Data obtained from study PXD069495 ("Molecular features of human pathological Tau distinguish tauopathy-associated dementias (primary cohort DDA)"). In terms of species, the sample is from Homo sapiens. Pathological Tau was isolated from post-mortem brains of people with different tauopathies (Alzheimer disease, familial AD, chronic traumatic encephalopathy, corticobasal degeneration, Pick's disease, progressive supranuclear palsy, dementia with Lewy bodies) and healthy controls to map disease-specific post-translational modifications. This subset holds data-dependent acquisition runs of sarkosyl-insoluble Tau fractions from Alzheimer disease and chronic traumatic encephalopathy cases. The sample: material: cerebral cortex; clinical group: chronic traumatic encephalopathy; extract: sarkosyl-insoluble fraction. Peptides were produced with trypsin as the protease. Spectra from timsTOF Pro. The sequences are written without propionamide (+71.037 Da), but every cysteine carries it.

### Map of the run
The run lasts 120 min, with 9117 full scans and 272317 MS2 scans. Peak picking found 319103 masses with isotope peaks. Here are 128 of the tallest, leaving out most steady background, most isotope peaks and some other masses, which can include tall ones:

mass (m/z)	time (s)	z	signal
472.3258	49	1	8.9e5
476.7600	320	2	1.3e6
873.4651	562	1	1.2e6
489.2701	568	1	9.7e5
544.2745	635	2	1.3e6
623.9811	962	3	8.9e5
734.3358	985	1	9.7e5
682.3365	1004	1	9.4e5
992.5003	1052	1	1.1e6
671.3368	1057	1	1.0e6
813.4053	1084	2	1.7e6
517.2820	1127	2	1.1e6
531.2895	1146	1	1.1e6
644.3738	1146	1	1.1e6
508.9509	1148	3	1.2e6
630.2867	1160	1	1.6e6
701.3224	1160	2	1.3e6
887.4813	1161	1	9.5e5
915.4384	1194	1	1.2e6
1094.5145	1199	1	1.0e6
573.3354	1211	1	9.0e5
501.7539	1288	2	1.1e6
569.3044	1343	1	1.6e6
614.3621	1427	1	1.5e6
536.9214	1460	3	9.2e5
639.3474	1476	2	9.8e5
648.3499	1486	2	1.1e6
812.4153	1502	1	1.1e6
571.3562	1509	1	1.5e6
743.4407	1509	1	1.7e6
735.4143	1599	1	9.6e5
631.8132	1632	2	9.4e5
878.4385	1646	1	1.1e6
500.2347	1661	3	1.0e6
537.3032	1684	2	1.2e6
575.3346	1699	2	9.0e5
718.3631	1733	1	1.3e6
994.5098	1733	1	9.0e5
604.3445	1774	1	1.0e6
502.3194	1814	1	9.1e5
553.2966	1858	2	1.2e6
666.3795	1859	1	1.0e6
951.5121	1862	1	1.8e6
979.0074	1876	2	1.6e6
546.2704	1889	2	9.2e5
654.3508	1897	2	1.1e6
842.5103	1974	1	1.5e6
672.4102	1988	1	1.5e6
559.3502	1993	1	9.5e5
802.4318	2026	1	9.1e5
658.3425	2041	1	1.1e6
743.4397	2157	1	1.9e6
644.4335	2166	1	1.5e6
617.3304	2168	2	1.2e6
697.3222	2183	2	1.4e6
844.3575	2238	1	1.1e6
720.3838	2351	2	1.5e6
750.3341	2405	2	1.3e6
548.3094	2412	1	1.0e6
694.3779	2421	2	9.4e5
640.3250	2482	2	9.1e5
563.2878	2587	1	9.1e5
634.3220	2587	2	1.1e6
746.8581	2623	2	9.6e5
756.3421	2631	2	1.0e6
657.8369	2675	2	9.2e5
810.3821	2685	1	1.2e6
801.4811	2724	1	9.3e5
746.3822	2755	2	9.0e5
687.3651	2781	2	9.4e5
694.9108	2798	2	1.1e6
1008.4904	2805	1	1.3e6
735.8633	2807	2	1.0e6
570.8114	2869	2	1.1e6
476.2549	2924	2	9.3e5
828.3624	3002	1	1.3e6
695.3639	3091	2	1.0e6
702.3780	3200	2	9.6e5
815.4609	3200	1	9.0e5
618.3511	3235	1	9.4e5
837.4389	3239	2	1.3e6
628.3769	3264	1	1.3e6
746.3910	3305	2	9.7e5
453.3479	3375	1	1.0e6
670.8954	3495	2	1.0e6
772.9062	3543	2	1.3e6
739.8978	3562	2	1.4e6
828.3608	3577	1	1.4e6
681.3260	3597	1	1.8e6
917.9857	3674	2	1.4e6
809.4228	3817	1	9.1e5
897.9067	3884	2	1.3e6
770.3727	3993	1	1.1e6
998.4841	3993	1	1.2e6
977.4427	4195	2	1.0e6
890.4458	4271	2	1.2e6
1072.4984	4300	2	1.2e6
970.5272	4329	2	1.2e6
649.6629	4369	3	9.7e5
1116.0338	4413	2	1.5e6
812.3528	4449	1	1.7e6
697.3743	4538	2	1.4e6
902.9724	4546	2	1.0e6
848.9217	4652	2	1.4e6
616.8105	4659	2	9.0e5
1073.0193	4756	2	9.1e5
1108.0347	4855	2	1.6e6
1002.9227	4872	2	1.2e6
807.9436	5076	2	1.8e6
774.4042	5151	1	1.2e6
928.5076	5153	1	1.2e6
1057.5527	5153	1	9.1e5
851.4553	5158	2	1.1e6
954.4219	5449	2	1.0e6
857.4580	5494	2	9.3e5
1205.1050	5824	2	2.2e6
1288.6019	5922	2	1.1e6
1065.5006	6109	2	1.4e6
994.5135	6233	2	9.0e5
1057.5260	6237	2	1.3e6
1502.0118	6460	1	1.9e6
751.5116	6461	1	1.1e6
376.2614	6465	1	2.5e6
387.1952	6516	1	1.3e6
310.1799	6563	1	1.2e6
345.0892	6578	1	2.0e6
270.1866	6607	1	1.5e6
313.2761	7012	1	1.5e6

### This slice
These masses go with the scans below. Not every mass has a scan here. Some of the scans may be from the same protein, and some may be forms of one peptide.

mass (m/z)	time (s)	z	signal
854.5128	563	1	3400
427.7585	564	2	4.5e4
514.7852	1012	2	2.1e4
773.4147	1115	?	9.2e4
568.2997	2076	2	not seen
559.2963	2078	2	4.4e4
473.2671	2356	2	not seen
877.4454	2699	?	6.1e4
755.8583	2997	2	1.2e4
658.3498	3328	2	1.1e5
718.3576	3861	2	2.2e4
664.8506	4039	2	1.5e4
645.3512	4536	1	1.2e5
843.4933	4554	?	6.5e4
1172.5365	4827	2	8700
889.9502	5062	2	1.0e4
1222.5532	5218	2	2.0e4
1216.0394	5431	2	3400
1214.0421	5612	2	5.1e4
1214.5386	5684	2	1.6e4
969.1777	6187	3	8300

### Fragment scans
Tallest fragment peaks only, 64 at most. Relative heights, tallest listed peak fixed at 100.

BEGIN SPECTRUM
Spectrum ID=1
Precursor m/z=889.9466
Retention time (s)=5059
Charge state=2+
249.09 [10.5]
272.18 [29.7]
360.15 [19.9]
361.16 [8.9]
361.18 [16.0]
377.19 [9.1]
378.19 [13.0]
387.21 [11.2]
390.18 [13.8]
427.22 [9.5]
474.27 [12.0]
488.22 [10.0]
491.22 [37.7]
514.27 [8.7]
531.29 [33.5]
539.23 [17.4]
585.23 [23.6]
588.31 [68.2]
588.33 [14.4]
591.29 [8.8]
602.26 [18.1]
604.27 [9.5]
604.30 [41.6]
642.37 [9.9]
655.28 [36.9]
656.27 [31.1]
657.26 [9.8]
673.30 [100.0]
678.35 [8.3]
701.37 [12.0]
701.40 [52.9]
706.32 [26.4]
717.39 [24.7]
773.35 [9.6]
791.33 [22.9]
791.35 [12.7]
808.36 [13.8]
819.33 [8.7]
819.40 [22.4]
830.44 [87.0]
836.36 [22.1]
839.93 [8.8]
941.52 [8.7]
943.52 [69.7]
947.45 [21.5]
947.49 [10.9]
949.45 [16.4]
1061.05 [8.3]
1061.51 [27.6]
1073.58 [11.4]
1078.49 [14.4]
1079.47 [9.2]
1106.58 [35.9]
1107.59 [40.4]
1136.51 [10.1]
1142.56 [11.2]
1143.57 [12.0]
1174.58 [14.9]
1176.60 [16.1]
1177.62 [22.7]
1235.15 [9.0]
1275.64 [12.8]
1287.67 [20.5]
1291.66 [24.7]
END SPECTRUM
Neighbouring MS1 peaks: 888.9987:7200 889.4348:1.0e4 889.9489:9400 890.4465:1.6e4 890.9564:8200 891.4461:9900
Suggested sequence: (+26)-DAFQNAYLELGGLGER
Estimated confidence: speculative
From: Sodium/potassium-transporting ATPase subunit alpha-1 (ATP1A1, P05023), if the peptide is right
Peak labels:
m/z 360.15: b3
m/z 361.18: y3
m/z 390.18: internal-FQN
m/z 474.27: y4
m/z 488.22: b4
m/z 514.27: y5-NH3
m/z 531.29: y5
m/z 585.23: b5-NH3
m/z 588.31: y6
m/z 602.26: b5
m/z 655.28: b6-H2O
m/z 656.27: b6-NH3
m/z 673.30: b6
m/z 701.37: y13-H2O 2+
m/z 701.40: y7
m/z 808.36: a7
m/z 819.33: b7-NH3
m/z 819.40: y15 2+
m/z 830.44: y8
m/z 836.36: b7
m/z 943.52: y9
m/z 949.45: b8
m/z 1078.49: b9
m/z 1106.58: y10
m/z 1107.59: y10 isotope
m/z 1177.62: y11
m/z 1291.66: y12

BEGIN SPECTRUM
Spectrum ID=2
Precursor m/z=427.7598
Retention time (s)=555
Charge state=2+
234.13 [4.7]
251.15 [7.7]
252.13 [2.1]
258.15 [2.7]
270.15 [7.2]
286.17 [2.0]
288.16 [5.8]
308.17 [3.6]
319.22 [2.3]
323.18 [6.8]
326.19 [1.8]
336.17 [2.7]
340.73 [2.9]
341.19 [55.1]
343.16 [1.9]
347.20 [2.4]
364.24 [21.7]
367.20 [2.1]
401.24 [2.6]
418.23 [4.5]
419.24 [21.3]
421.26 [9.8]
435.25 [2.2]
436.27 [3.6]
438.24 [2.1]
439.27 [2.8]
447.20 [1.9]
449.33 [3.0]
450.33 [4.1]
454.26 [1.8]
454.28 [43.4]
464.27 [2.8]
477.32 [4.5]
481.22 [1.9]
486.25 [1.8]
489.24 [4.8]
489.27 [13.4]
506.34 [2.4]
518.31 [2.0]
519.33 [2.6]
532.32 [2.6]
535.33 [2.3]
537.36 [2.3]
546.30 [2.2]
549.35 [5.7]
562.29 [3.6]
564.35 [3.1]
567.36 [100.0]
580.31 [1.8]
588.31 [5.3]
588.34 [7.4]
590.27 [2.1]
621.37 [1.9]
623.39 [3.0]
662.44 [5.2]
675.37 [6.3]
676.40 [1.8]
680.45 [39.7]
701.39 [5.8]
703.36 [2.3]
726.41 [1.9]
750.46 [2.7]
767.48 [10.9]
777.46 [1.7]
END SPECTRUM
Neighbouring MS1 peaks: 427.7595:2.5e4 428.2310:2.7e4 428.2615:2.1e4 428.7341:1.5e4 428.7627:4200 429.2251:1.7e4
Suggested sequence: SSILLHGK
Estimated confidence: firm
From: Sodium/potassium-transporting ATPase subunit alpha-1 (ATP1A1, P05023)
Peak labels:
m/z 251.15: internal-LH
m/z 270.15: b3-H2O
m/z 288.16: b3
m/z 308.17: internal-LHG
m/z 323.18: y3-H2O
m/z 341.19: y3
m/z 364.24: internal-LLH
m/z 401.24: b4
m/z 419.24: precursor-NH3 2+
m/z 421.26: internal-LLHG
m/z 436.27: y4-H2O
m/z 454.28: y4
m/z 477.32: internal-ILLH
m/z 567.36: y5
m/z 680.45: y6
m/z 750.46: y7-NH3
m/z 767.48: y7

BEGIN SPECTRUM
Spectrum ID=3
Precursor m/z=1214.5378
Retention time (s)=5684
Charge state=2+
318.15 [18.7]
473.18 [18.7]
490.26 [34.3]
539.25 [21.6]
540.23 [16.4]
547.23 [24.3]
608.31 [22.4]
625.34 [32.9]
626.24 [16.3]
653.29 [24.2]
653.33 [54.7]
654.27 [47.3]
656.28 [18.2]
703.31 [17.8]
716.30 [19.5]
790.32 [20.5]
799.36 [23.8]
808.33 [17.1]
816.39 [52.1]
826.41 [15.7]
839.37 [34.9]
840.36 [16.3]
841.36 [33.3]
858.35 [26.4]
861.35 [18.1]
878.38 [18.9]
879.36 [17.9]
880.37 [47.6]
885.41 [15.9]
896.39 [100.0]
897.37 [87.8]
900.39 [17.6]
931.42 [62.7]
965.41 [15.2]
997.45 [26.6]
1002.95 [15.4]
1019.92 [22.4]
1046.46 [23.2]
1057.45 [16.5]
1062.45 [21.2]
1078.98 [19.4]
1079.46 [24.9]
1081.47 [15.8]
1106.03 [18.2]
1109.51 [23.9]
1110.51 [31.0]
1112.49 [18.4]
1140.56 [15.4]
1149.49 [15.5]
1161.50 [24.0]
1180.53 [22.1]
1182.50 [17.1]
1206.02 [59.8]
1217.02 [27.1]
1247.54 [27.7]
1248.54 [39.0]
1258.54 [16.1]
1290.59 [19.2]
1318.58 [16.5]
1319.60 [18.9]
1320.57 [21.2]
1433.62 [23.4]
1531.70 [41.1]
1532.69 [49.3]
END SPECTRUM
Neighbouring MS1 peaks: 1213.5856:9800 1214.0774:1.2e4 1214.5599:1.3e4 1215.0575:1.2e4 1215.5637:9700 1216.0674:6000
Suggested sequence: VYINYYDMNAANVGWNNSTFA via the M+1 peak
Estimated confidence: tentative
Other candidates: VYINYYDMNAANVGWNN(deam)STFA (speculative); VYINYYDMNAAN(deam)VGWNNSTFA (speculative); VYINYYDMNAANVGWN(deam)NSTFA (speculative)
From: Macrophage migration inhibitory factor (MIF, P14174)
Peak labels, assuming the first:
m/z 490.26: b4
m/z 539.25: y5
m/z 625.34: a5
m/z 653.29: y6
m/z 653.33: b5
m/z 799.36: b6-NH3
m/z 816.39: b6
m/z 839.37: y7
m/z 878.38: y8-H2O
m/z 879.36: y8-NH3
m/z 880.37: y8-NH3 isotope
m/z 896.39: y8
m/z 931.42: b7
m/z 1062.45: b8
m/z 1109.51: y10
m/z 1110.51: y10 isotope
m/z 1180.53: y11
m/z 1247.54: b10
m/z 1248.54: b10 isotope
m/z 1318.58: b11
m/z 1531.70: b13

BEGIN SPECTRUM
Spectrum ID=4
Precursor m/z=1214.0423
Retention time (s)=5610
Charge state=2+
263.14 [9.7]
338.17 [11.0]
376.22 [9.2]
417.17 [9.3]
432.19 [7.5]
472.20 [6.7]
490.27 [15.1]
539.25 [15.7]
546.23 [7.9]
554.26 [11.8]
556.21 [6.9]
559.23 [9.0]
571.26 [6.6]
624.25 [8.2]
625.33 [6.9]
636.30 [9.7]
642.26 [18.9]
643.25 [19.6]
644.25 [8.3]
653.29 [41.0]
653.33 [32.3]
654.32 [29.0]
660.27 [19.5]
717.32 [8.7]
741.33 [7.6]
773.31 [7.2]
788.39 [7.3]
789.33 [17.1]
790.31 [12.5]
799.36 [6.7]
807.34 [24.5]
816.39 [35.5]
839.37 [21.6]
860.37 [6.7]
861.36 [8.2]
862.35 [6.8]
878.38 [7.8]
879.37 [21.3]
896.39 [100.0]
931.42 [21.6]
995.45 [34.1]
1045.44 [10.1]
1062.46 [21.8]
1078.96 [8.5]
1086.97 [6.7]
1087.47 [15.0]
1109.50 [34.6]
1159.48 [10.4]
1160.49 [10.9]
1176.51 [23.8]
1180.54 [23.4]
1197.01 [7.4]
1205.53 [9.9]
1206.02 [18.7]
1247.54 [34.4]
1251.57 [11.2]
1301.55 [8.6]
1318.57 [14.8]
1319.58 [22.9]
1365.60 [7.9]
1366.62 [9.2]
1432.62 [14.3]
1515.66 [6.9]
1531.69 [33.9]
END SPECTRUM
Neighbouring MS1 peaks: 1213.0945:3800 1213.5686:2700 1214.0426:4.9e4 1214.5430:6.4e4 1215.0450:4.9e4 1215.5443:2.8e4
Suggested sequence: VYINYYDMNAANVGWNNSTFA
Estimated confidence: firm
From: Macrophage migration inhibitory factor (MIF, P14174)
Peak labels:
m/z 263.14: b2
m/z 338.17: y3
m/z 376.22: b3
m/z 417.17: internal-NNST
m/z 472.20: internal-GWNN
m/z 490.27: b4
m/z 539.25: y5
m/z 554.26: internal-YINY
m/z 625.33: a5
m/z 636.30: b5-NH3
m/z 653.29: y6
m/z 653.33: b5
m/z 788.39: a6
m/z 799.36: b6-NH3
m/z 816.39: b6
m/z 839.37: y7
m/z 878.38: y8-H2O
m/z 879.37: y8-NH3
m/z 896.39: y8
m/z 931.42: b7
m/z 995.45: y9
m/z 1045.44: b8-NH3
m/z 1062.46: b8
m/z 1109.50: y10
m/z 1159.48: b9-NH3
m/z 1176.51: b9
m/z 1180.54: y11
m/z 1205.53: precursor-NH3 2+
m/z 1206.02: precursor-NH3 2+ isotope
m/z 1247.54: b10
m/z 1251.57: y12
m/z 1301.55: b11-NH3
m/z 1318.57: b11
m/z 1319.58: b11 isotope
m/z 1365.60: y13
m/z 1366.62: y13 isotope
m/z 1432.62: b12
m/z 1531.69: b13

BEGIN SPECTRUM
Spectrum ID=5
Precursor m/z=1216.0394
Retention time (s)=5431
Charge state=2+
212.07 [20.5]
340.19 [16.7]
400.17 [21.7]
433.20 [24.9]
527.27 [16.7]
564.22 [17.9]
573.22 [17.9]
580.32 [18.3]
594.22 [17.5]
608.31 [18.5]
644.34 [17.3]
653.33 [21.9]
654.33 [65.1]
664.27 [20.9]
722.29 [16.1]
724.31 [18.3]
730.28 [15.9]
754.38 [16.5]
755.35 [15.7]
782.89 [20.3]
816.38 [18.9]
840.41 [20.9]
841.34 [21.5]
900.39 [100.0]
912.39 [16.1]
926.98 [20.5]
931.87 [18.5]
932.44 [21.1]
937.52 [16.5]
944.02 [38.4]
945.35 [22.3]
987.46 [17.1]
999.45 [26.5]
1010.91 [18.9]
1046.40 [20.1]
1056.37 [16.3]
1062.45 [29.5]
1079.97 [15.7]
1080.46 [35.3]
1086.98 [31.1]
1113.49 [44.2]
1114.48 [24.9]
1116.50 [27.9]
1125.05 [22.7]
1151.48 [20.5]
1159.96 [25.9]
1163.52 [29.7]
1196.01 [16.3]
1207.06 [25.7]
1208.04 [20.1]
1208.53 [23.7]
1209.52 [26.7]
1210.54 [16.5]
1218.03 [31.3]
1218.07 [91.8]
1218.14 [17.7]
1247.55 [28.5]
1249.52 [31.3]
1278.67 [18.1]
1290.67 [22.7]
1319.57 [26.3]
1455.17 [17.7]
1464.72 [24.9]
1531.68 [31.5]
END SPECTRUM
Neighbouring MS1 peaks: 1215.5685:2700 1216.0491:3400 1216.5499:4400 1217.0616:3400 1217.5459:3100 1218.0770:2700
Suggested sequence: VYINYYDMNAANVGW(kyn)NNSTFA
Estimated confidence: speculative
From: Macrophage migration inhibitory factor (MIF, P14174), if the peptide is right
Peak labels:
m/z 653.33: b5
m/z 816.38: b6
m/z 900.39: y8
m/z 999.45: y9
m/z 1062.45: b8
m/z 1113.49: y10
m/z 1247.55: b10
m/z 1531.68: b13

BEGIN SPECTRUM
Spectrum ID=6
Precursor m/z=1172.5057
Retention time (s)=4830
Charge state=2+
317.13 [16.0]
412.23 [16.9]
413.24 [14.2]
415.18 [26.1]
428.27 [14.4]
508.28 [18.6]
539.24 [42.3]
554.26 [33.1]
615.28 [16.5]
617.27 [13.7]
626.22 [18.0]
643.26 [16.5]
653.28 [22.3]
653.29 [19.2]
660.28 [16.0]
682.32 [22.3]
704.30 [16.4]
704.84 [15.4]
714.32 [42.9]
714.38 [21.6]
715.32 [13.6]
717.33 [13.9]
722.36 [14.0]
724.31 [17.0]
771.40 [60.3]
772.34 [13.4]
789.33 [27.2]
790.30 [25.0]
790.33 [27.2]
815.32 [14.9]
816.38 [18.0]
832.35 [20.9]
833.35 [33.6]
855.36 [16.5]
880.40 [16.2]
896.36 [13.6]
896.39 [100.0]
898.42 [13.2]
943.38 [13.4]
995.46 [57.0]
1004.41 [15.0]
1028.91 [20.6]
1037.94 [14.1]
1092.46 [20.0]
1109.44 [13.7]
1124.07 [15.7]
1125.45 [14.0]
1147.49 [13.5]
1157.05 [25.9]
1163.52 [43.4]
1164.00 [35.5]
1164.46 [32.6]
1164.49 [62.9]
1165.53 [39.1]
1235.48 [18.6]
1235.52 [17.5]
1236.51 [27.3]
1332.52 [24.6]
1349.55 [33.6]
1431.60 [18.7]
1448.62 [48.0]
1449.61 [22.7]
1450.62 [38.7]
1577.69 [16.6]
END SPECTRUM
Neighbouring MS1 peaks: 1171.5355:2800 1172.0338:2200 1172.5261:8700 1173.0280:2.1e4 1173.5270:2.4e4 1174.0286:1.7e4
Relative to scan 4, the neutral mass is about 83.07 Da lighter. The peaks in common include that scan's y5, y6, y8 and y9. Moved by the same mass: that scan's b10 to 1164.46 (b9 here), b11 to 1235.52 (b10 here), b12 to 1349.55 (b11 here), b13 to 1448.62 (b12 here).
Suggested sequence: YINYYDM(ox)NAANVGWNNSTFA
Estimated confidence: good
From: Macrophage migration inhibitory factor (MIF, P14174)
Peak labels:
m/z 415.18: internal-WNN
m/z 539.24: y5
m/z 554.26: b4
m/z 653.29: y6
m/z 717.33: b5
m/z 815.32: b6-NH3
m/z 832.35: b6
m/z 896.39: y8
m/z 995.46: y9
m/z 1092.46: y10-NH3
m/z 1163.52: precursor-H2O 2+
m/z 1164.00: precursor-NH3 2+
m/z 1164.46: b9
m/z 1235.52: b10
m/z 1332.52: b11-NH3
m/z 1349.55: b11
m/z 1431.60: b12-NH3
m/z 1448.62: b12

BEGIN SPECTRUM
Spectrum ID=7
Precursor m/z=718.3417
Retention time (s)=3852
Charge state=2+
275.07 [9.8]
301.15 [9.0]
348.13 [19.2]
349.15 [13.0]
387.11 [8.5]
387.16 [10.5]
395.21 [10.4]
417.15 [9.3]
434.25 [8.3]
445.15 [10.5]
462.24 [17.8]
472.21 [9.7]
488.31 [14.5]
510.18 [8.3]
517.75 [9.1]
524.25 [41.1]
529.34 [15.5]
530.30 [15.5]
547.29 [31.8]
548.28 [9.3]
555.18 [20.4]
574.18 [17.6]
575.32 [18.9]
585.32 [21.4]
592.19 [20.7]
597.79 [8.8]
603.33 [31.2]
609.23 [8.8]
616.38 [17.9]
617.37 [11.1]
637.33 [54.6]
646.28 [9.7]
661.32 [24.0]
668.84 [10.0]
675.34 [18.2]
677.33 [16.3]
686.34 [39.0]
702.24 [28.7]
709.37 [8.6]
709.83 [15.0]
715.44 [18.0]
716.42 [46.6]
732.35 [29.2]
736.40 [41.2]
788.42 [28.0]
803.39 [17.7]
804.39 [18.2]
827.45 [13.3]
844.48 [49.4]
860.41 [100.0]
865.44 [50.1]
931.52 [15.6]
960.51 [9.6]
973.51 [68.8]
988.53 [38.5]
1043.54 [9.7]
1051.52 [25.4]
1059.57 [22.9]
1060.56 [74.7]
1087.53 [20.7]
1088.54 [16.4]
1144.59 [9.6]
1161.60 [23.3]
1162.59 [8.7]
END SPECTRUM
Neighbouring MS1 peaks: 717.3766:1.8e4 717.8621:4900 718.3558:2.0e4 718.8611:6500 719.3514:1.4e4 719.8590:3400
Suggested sequence: (fo)-DMTSEQLDDILK
Estimated confidence: good
From: Sodium/potassium-transporting ATPase subunit alpha-1 (ATP1A1, P05023)
Peak labels:
m/z 275.07: b2
m/z 348.13: a3
m/z 445.15: b4-H2O
m/z 472.21: internal-QLDD
m/z 488.31: y4
m/z 574.18: b5-H2O
m/z 585.32: y5-H2O
m/z 592.19: b5
m/z 603.33: y5
m/z 702.24: b6-H2O
m/z 709.83: precursor-NH3 2+
m/z 716.42: y6
m/z 827.45: y7-NH3
m/z 844.48: y7
m/z 973.51: y8
m/z 1043.54: y9-NH3
m/z 1060.56: y9
m/z 1144.59: y10-NH3
m/z 1161.60: y10

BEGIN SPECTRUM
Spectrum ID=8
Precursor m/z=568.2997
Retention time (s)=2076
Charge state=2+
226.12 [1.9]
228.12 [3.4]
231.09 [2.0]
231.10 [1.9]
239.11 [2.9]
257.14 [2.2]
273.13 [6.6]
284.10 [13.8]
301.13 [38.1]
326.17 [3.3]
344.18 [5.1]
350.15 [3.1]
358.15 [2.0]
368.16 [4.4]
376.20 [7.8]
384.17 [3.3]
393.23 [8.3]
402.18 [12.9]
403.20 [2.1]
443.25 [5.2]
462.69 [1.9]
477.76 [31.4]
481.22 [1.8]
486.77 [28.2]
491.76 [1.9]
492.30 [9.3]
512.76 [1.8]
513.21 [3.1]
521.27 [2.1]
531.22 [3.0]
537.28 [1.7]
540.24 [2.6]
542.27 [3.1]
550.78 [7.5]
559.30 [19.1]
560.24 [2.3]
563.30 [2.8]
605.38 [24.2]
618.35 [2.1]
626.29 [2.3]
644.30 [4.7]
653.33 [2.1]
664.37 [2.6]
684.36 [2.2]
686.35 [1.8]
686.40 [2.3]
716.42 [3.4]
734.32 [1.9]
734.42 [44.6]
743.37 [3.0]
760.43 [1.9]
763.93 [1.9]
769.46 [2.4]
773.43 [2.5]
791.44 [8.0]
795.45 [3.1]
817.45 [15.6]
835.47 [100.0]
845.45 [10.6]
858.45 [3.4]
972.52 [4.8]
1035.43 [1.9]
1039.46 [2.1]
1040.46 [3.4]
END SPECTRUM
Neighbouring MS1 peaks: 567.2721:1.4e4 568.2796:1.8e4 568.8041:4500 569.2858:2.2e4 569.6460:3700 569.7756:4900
Suggested sequence: YHTEIVFAR
Estimated confidence: firm
From: Sodium/potassium-transporting ATPase subunit alpha-1 (ATP1A1, P05023)
Peak labels:
m/z 239.11: internal-HT
m/z 273.13: a2
m/z 301.13: b2
m/z 326.17: internal-TEI-H2O
m/z 344.18: internal-TEI
m/z 368.16: internal-HTE
m/z 376.20: y3-NH3
m/z 384.17: b3-H2O
m/z 393.23: y3
m/z 402.18: b3
m/z 443.25: internal-TEIV
m/z 477.76: y8-H2O 2+
m/z 486.77: y8 2+
m/z 492.30: y4
m/z 513.21: b4-H2O
m/z 531.22: b4
m/z 559.30: precursor-H2O 2+
m/z 605.38: y5
m/z 626.29: b5-H2O
m/z 644.30: b5
m/z 716.42: y6-H2O
m/z 734.42: y6
m/z 743.37: b6
m/z 817.45: y7-H2O
m/z 835.47: y7
m/z 972.52: y8

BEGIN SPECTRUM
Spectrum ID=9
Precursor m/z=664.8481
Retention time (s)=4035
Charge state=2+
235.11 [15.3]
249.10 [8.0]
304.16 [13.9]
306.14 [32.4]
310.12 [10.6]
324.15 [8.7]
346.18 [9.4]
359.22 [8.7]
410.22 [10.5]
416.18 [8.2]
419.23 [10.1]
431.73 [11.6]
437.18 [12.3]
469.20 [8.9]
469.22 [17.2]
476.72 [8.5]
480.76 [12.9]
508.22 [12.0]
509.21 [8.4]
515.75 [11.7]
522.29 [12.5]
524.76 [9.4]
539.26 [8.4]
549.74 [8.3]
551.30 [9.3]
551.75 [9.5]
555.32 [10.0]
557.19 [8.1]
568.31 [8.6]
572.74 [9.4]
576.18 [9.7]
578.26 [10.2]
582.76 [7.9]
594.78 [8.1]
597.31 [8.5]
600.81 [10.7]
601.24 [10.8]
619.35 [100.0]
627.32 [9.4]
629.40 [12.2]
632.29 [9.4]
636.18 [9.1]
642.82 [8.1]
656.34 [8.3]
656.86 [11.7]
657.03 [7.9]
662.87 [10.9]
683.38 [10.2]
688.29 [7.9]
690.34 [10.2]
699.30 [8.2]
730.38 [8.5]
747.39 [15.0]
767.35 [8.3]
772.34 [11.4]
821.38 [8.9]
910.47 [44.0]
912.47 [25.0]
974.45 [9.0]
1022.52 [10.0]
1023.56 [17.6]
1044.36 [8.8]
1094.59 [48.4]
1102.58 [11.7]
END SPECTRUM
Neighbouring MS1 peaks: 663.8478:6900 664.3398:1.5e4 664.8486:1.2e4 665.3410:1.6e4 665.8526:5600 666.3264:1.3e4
Suggested sequence: YAALYQPLFDK
Estimated confidence: firm
From: Nucleosome assembly protein 1-like 4 (NAP1L4, Q99733)
Peak labels:
m/z 235.11: b2
m/z 306.14: b3
m/z 419.23: b4
m/z 522.29: y4
m/z 619.35: y5
m/z 656.34: precursor-NH3 2+
m/z 730.38: y6-NH3
m/z 747.39: y6
m/z 910.47: y7
m/z 1023.56: y8
m/z 1094.59: y9

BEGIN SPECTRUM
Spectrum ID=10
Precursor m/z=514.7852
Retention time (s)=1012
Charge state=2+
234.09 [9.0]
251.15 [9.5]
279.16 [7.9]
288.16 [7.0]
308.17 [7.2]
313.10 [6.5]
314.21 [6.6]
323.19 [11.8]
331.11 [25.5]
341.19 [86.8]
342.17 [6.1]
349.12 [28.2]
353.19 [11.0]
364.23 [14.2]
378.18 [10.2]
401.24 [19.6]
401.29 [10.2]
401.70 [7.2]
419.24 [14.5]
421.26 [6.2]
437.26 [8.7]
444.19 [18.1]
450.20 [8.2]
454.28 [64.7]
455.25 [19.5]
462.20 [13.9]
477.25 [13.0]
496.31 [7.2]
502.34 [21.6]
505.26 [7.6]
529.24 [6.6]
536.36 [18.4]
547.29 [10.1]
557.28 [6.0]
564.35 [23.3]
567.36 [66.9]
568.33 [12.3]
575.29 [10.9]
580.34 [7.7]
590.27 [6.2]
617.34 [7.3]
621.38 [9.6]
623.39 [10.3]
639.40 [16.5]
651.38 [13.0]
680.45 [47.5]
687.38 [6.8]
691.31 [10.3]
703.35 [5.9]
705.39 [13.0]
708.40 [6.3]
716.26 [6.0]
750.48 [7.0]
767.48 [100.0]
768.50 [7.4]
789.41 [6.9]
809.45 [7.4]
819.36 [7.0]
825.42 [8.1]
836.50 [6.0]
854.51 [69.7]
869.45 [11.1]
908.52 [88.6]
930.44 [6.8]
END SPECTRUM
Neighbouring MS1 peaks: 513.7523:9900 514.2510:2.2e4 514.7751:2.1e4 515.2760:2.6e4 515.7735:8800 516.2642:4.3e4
Relative to scan 2, the neutral mass is about 174.05 Da heavier. The peaks in common include that scan's y3, y4, y5, y6 and y7. Moved by the same mass: that scan's b3 to 462.20 (b4 here), b4 to 575.29 (b5 here).
Suggested sequence: CSSILLHGK
Estimated confidence: firm
From: Sodium/potassium-transporting ATPase subunit alpha-1 (ATP1A1, P05023)
Peak labels:
m/z 234.09: a2
m/z 251.15: internal-LH
m/z 288.16: internal-SSI
m/z 308.17: internal-LHG
m/z 314.21: internal-SIL
m/z 331.11: b3-H2O
m/z 341.19: y3
m/z 349.12: b3
m/z 364.23: internal-LLH
m/z 401.24: internal-SSIL
m/z 444.19: b4-H2O
m/z 454.28: y4
m/z 462.20: b4
m/z 547.29: a5
m/z 557.28: b5-H2O
m/z 567.36: y5
m/z 575.29: b5
m/z 680.45: y6
m/z 767.48: y7
m/z 825.42: b7
m/z 836.50: y8-H2O
m/z 854.51: y8

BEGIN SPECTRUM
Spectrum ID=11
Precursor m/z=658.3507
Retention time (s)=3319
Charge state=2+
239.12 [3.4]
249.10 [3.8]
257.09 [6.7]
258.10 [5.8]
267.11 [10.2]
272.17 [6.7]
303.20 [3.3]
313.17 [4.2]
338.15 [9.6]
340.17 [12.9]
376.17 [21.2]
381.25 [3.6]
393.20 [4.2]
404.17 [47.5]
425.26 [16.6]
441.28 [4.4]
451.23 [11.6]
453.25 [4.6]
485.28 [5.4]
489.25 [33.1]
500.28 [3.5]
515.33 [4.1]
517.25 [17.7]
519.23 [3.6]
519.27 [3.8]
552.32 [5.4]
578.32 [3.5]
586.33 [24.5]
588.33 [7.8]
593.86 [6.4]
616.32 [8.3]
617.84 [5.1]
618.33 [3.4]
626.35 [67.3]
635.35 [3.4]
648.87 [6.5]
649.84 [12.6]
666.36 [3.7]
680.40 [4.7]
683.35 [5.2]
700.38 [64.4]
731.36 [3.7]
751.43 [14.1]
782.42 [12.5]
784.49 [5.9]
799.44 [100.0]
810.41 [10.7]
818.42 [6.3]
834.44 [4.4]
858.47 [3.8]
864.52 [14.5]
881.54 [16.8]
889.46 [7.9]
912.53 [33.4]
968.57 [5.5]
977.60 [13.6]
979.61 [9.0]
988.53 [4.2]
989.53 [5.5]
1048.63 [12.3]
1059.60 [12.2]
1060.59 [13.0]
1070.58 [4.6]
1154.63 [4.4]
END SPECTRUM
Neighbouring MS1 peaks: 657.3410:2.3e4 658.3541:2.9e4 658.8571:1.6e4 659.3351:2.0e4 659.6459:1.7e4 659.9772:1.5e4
Suggested sequence: (fo)-PMFIVNTNVPR
Estimated confidence: good
From: Macrophage migration inhibitory factor (MIF, P14174)
Peak labels:
m/z 257.09: b2
m/z 272.17: y2
m/z 376.17: a3
m/z 404.17: b3
m/z 485.28: y4
m/z 489.25: a4
m/z 517.25: b4
m/z 586.33: y5
m/z 588.33: a5
m/z 616.32: b5
m/z 649.84: precursor-NH3 2+
m/z 683.35: y6-NH3
m/z 700.38: y6
m/z 782.42: y7-NH3
m/z 799.44: y7
m/z 912.53: y8
m/z 1059.60: y9
m/z 1060.59: y9 isotope

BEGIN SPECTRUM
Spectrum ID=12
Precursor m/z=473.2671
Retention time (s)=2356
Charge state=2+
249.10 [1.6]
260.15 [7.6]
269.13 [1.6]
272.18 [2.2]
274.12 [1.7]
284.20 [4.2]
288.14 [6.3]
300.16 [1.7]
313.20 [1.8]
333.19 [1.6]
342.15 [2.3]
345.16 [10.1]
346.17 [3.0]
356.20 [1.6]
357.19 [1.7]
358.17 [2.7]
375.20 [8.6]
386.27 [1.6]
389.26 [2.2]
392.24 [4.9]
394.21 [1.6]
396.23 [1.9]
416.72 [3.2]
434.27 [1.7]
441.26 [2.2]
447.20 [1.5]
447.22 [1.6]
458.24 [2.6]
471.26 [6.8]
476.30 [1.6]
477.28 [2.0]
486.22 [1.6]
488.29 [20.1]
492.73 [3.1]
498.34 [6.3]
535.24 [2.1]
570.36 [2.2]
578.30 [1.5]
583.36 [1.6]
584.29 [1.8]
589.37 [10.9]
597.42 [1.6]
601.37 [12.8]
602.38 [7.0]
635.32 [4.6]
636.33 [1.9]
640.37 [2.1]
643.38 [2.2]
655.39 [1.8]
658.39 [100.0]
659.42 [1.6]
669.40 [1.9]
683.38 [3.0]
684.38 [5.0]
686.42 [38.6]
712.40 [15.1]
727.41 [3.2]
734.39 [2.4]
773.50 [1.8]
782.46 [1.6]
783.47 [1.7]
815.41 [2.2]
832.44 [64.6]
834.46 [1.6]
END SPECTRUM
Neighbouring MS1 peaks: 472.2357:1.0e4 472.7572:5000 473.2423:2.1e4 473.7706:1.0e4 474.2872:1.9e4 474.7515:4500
Suggested sequence: LCGLLAER
Estimated confidence: firm
From: Macrophage migration inhibitory factor (MIF, P14174)
Peak labels:
m/z 284.20: internal-GLL
m/z 288.14: b2
m/z 345.16: b3
m/z 357.19: y3-H2O
m/z 358.17: y3-NH3
m/z 375.20: y3
m/z 416.72: y7 2+
m/z 458.24: b4
m/z 471.26: y4-NH3
m/z 488.29: y4
m/z 583.36: y5-H2O
m/z 601.37: y5
m/z 640.37: y6-H2O
m/z 658.39: y6
m/z 815.41: y7-NH3
m/z 832.44: y7

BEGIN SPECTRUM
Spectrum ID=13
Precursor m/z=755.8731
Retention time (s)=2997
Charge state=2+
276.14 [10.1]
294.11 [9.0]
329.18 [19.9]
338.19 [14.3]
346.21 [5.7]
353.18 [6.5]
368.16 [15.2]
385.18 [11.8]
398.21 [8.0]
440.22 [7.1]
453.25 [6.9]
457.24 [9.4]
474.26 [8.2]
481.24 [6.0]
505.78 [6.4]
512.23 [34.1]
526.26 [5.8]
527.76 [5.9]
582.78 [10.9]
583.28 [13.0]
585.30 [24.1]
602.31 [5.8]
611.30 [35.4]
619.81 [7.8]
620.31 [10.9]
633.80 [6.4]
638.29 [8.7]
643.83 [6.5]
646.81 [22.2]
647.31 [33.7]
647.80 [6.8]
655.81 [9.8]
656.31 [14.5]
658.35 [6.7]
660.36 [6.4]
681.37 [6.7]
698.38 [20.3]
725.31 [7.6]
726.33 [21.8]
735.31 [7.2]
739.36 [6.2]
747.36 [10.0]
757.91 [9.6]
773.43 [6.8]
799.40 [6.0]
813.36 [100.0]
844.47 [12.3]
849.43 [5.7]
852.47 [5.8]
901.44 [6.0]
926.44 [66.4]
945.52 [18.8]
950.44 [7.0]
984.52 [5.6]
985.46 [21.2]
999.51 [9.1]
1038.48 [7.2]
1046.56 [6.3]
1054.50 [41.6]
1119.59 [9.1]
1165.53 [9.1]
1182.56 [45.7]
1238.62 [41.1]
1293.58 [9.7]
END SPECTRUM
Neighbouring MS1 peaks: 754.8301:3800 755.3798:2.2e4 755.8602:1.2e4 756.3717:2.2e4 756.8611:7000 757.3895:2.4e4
Suggested sequence: SLQQQLSDVCYR
Estimated confidence: firm
From: SEC14 domain and spectrin repeat-containing protein 1 (SESTD1, Q86VW0)
Peak labels:
m/z 329.18: b3
m/z 338.19: y2
m/z 385.18: internal-QQQ
m/z 440.22: b4-NH3
m/z 457.24: b4
m/z 512.23: y3
m/z 527.76: y8 2+
m/z 582.78: y9-H2O 2+
m/z 583.28: y9-NH3 2+
m/z 585.30: b5
m/z 611.30: y4
m/z 646.81: y10-H2O 2+
m/z 647.31: y10-NH3 2+
m/z 655.81: y10 2+
m/z 656.31: y10 2+ isotope
m/z 698.38: b6
m/z 726.33: y5
m/z 747.36: precursor-NH3 2+
m/z 813.36: y6
m/z 926.44: y7
m/z 999.51: b9
m/z 1054.50: y8
m/z 1165.53: y9-NH3
m/z 1182.56: y9
m/z 1293.58: y10-NH3

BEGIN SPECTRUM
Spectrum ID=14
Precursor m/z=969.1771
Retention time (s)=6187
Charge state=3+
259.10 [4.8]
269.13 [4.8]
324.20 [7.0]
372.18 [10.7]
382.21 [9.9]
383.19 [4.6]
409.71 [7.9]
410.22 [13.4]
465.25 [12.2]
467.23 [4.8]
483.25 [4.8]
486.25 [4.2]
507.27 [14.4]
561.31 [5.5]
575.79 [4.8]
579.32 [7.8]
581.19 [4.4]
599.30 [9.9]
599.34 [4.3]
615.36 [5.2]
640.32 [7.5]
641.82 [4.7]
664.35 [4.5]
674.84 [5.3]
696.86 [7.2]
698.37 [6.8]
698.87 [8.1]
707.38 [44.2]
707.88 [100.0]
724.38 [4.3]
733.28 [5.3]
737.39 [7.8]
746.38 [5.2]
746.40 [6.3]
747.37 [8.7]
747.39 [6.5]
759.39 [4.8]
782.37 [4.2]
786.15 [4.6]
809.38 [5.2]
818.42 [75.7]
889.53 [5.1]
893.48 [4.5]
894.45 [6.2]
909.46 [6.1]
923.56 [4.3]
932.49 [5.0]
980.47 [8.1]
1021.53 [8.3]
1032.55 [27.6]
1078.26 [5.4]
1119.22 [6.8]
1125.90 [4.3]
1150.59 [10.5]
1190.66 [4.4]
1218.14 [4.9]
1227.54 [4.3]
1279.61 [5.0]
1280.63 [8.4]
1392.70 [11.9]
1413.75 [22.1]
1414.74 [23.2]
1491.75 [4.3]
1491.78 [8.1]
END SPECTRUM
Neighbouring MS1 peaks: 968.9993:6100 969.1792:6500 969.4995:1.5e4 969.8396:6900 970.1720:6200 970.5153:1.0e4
Suggested sequence: unknown

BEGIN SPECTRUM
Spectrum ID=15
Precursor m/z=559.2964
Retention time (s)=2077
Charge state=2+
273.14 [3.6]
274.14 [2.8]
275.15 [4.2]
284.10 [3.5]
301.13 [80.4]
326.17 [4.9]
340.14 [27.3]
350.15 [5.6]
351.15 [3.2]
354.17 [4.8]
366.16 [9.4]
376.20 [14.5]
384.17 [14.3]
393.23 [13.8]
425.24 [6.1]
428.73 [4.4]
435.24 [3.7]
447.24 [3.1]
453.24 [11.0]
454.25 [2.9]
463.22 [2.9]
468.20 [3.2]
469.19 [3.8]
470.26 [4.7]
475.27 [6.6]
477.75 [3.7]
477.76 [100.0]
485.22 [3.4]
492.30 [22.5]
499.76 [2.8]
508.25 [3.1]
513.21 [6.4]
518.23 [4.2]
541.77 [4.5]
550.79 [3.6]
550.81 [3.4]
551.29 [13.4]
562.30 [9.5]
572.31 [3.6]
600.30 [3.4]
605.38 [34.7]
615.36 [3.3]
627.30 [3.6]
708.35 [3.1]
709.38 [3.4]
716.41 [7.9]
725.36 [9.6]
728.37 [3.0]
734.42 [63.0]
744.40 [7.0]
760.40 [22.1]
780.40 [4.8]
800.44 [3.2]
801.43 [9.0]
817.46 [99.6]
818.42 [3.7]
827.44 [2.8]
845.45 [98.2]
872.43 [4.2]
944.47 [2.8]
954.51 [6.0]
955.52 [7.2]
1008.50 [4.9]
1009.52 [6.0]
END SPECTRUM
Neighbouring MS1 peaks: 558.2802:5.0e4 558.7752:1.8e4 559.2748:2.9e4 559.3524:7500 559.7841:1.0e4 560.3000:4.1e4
Compared with scan 8, this peptide measures about 18.01 Da lighter. Shared peaks include scan 8's b2, y3, y4, y5 and y6. Shifted by that mass: scan 8's b3 to 384.17, b4 to 513.21, b6 to 725.36, y7 to 817.46, y8 to 954.51.
Suggested sequence: YHT(-h2o)EIVFAR
Estimated confidence: good
From: Sodium/potassium-transporting ATPase subunit alpha-1 (ATP1A1, P05023)
Peak labels:
m/z 273.14: a2
m/z 301.13: b2
m/z 366.16: b3-H2O
m/z 376.20: y3-NH3
m/z 384.17: b3
m/z 393.23: y3
m/z 425.24: internal-T(-h2o)EIV
m/z 475.27: y4-NH3
m/z 477.76: y8 2+
m/z 492.30: y4
m/z 513.21: b4
m/z 550.79: precursor-NH3 2+
m/z 605.38: y5
m/z 716.41: y6-H2O
m/z 725.36: b6
m/z 734.42: y6
m/z 800.44: y7-NH3
m/z 817.46: y7
m/z 872.43: b7
m/z 954.51: y8
m/z 955.52: y8 isotope

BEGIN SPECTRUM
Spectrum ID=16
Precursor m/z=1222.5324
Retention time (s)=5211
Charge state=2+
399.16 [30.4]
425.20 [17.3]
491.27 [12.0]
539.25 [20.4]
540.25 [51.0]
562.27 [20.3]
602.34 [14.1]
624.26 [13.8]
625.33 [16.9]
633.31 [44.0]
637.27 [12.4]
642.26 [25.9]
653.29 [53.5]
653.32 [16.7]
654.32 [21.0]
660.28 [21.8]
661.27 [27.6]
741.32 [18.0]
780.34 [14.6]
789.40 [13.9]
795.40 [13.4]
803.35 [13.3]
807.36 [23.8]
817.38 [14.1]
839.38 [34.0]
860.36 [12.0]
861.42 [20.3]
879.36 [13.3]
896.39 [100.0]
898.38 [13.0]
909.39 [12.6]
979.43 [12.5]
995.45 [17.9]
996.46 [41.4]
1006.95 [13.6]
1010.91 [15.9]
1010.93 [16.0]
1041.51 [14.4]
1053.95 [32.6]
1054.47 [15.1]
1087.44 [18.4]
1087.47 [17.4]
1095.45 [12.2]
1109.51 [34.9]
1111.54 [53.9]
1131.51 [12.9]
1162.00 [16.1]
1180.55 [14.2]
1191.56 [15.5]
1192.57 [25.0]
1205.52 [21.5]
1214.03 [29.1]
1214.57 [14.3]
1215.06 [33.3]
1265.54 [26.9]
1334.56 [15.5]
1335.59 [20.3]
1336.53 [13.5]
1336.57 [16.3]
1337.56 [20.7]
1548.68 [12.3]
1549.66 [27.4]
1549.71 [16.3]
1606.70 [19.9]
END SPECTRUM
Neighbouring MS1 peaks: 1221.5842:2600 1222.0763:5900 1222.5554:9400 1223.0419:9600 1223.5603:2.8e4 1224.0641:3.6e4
Compared with scan 4, this peptide measures about 16.98 Da heavier. The peaks in common include scan 4's y5, y6, y7, y8, y9, y10 and y11. Moved by the same mass: scan 4's b13 to 1548.68.
Suggested sequence: VYIN(deam)YYDM(ox)NAANVGWNNSTFA
Estimated confidence: good
From: Macrophage migration inhibitory factor (MIF, P14174)
Peak labels:
m/z 425.20: y4
m/z 539.25: y5
m/z 653.29: y6
m/z 654.32: b5
m/z 817.38: b6
m/z 839.38: y7
m/z 879.36: y8-NH3
m/z 896.39: y8
m/z 995.45: y9
m/z 1109.51: y10
m/z 1180.55: y11
m/z 1214.03: precursor-NH3 2+
m/z 1548.68: b13

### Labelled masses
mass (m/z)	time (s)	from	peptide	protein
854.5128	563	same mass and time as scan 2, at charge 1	SSILLHGK	ATP1A1
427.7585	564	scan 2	SSILLHGK	ATP1A1
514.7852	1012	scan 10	CSSILLHGK	ATP1A1
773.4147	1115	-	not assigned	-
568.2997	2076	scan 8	YHTEIVFAR	ATP1A1
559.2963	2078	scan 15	YHT(-h2o)EIVFAR	ATP1A1
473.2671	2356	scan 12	LCGLLAER	MIF
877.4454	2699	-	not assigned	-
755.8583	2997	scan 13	SLQQQLSDVCYR	SESTD1
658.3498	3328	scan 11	(fo)-PMFIVNTNVPR	MIF
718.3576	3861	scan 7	(fo)-DMTSEQLDDILK	ATP1A1
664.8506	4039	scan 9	YAALYQPLFDK	NAP1L4
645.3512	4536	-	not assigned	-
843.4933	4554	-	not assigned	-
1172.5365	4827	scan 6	YINYYDM(ox)NAANVGWNNSTFA	MIF
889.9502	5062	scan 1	(+26)-DAFQNAYLELGGLGER (only a guess)	ATP1A1, if the peptide is right
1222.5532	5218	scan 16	VYIN(deam)YYDM(ox)NAANVGWNNSTFA	MIF
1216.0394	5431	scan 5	VYINYYDMNAANVGW(kyn)NNSTFA (only a guess)	MIF, if the peptide is right
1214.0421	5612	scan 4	VYINYYDMNAANVGWNNSTFA	MIF
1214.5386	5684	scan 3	VYINYYDMNAANVGWNNSTFA via the M+1 peak (modification uncertain)	MIF
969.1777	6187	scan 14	not assigned	-

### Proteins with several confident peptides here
- Scans 2, 7, 8, 10 and 15: 4 peptides of Sodium/potassium-transporting ATPase subunit alpha-1 (ATP1A1, P05023). These scans cover residues 518-526 and 672-692 of its 1023 residues. Scan 1 may belong here too.
- Scans 3, 4, 6, 11, 12 and 16: 4 peptides of Macrophage migration inhibitory factor (MIF, P14174). These scans cover residues 2-12, 80-87 and 95-115 of its 115 residues. Scan 5 may belong here too.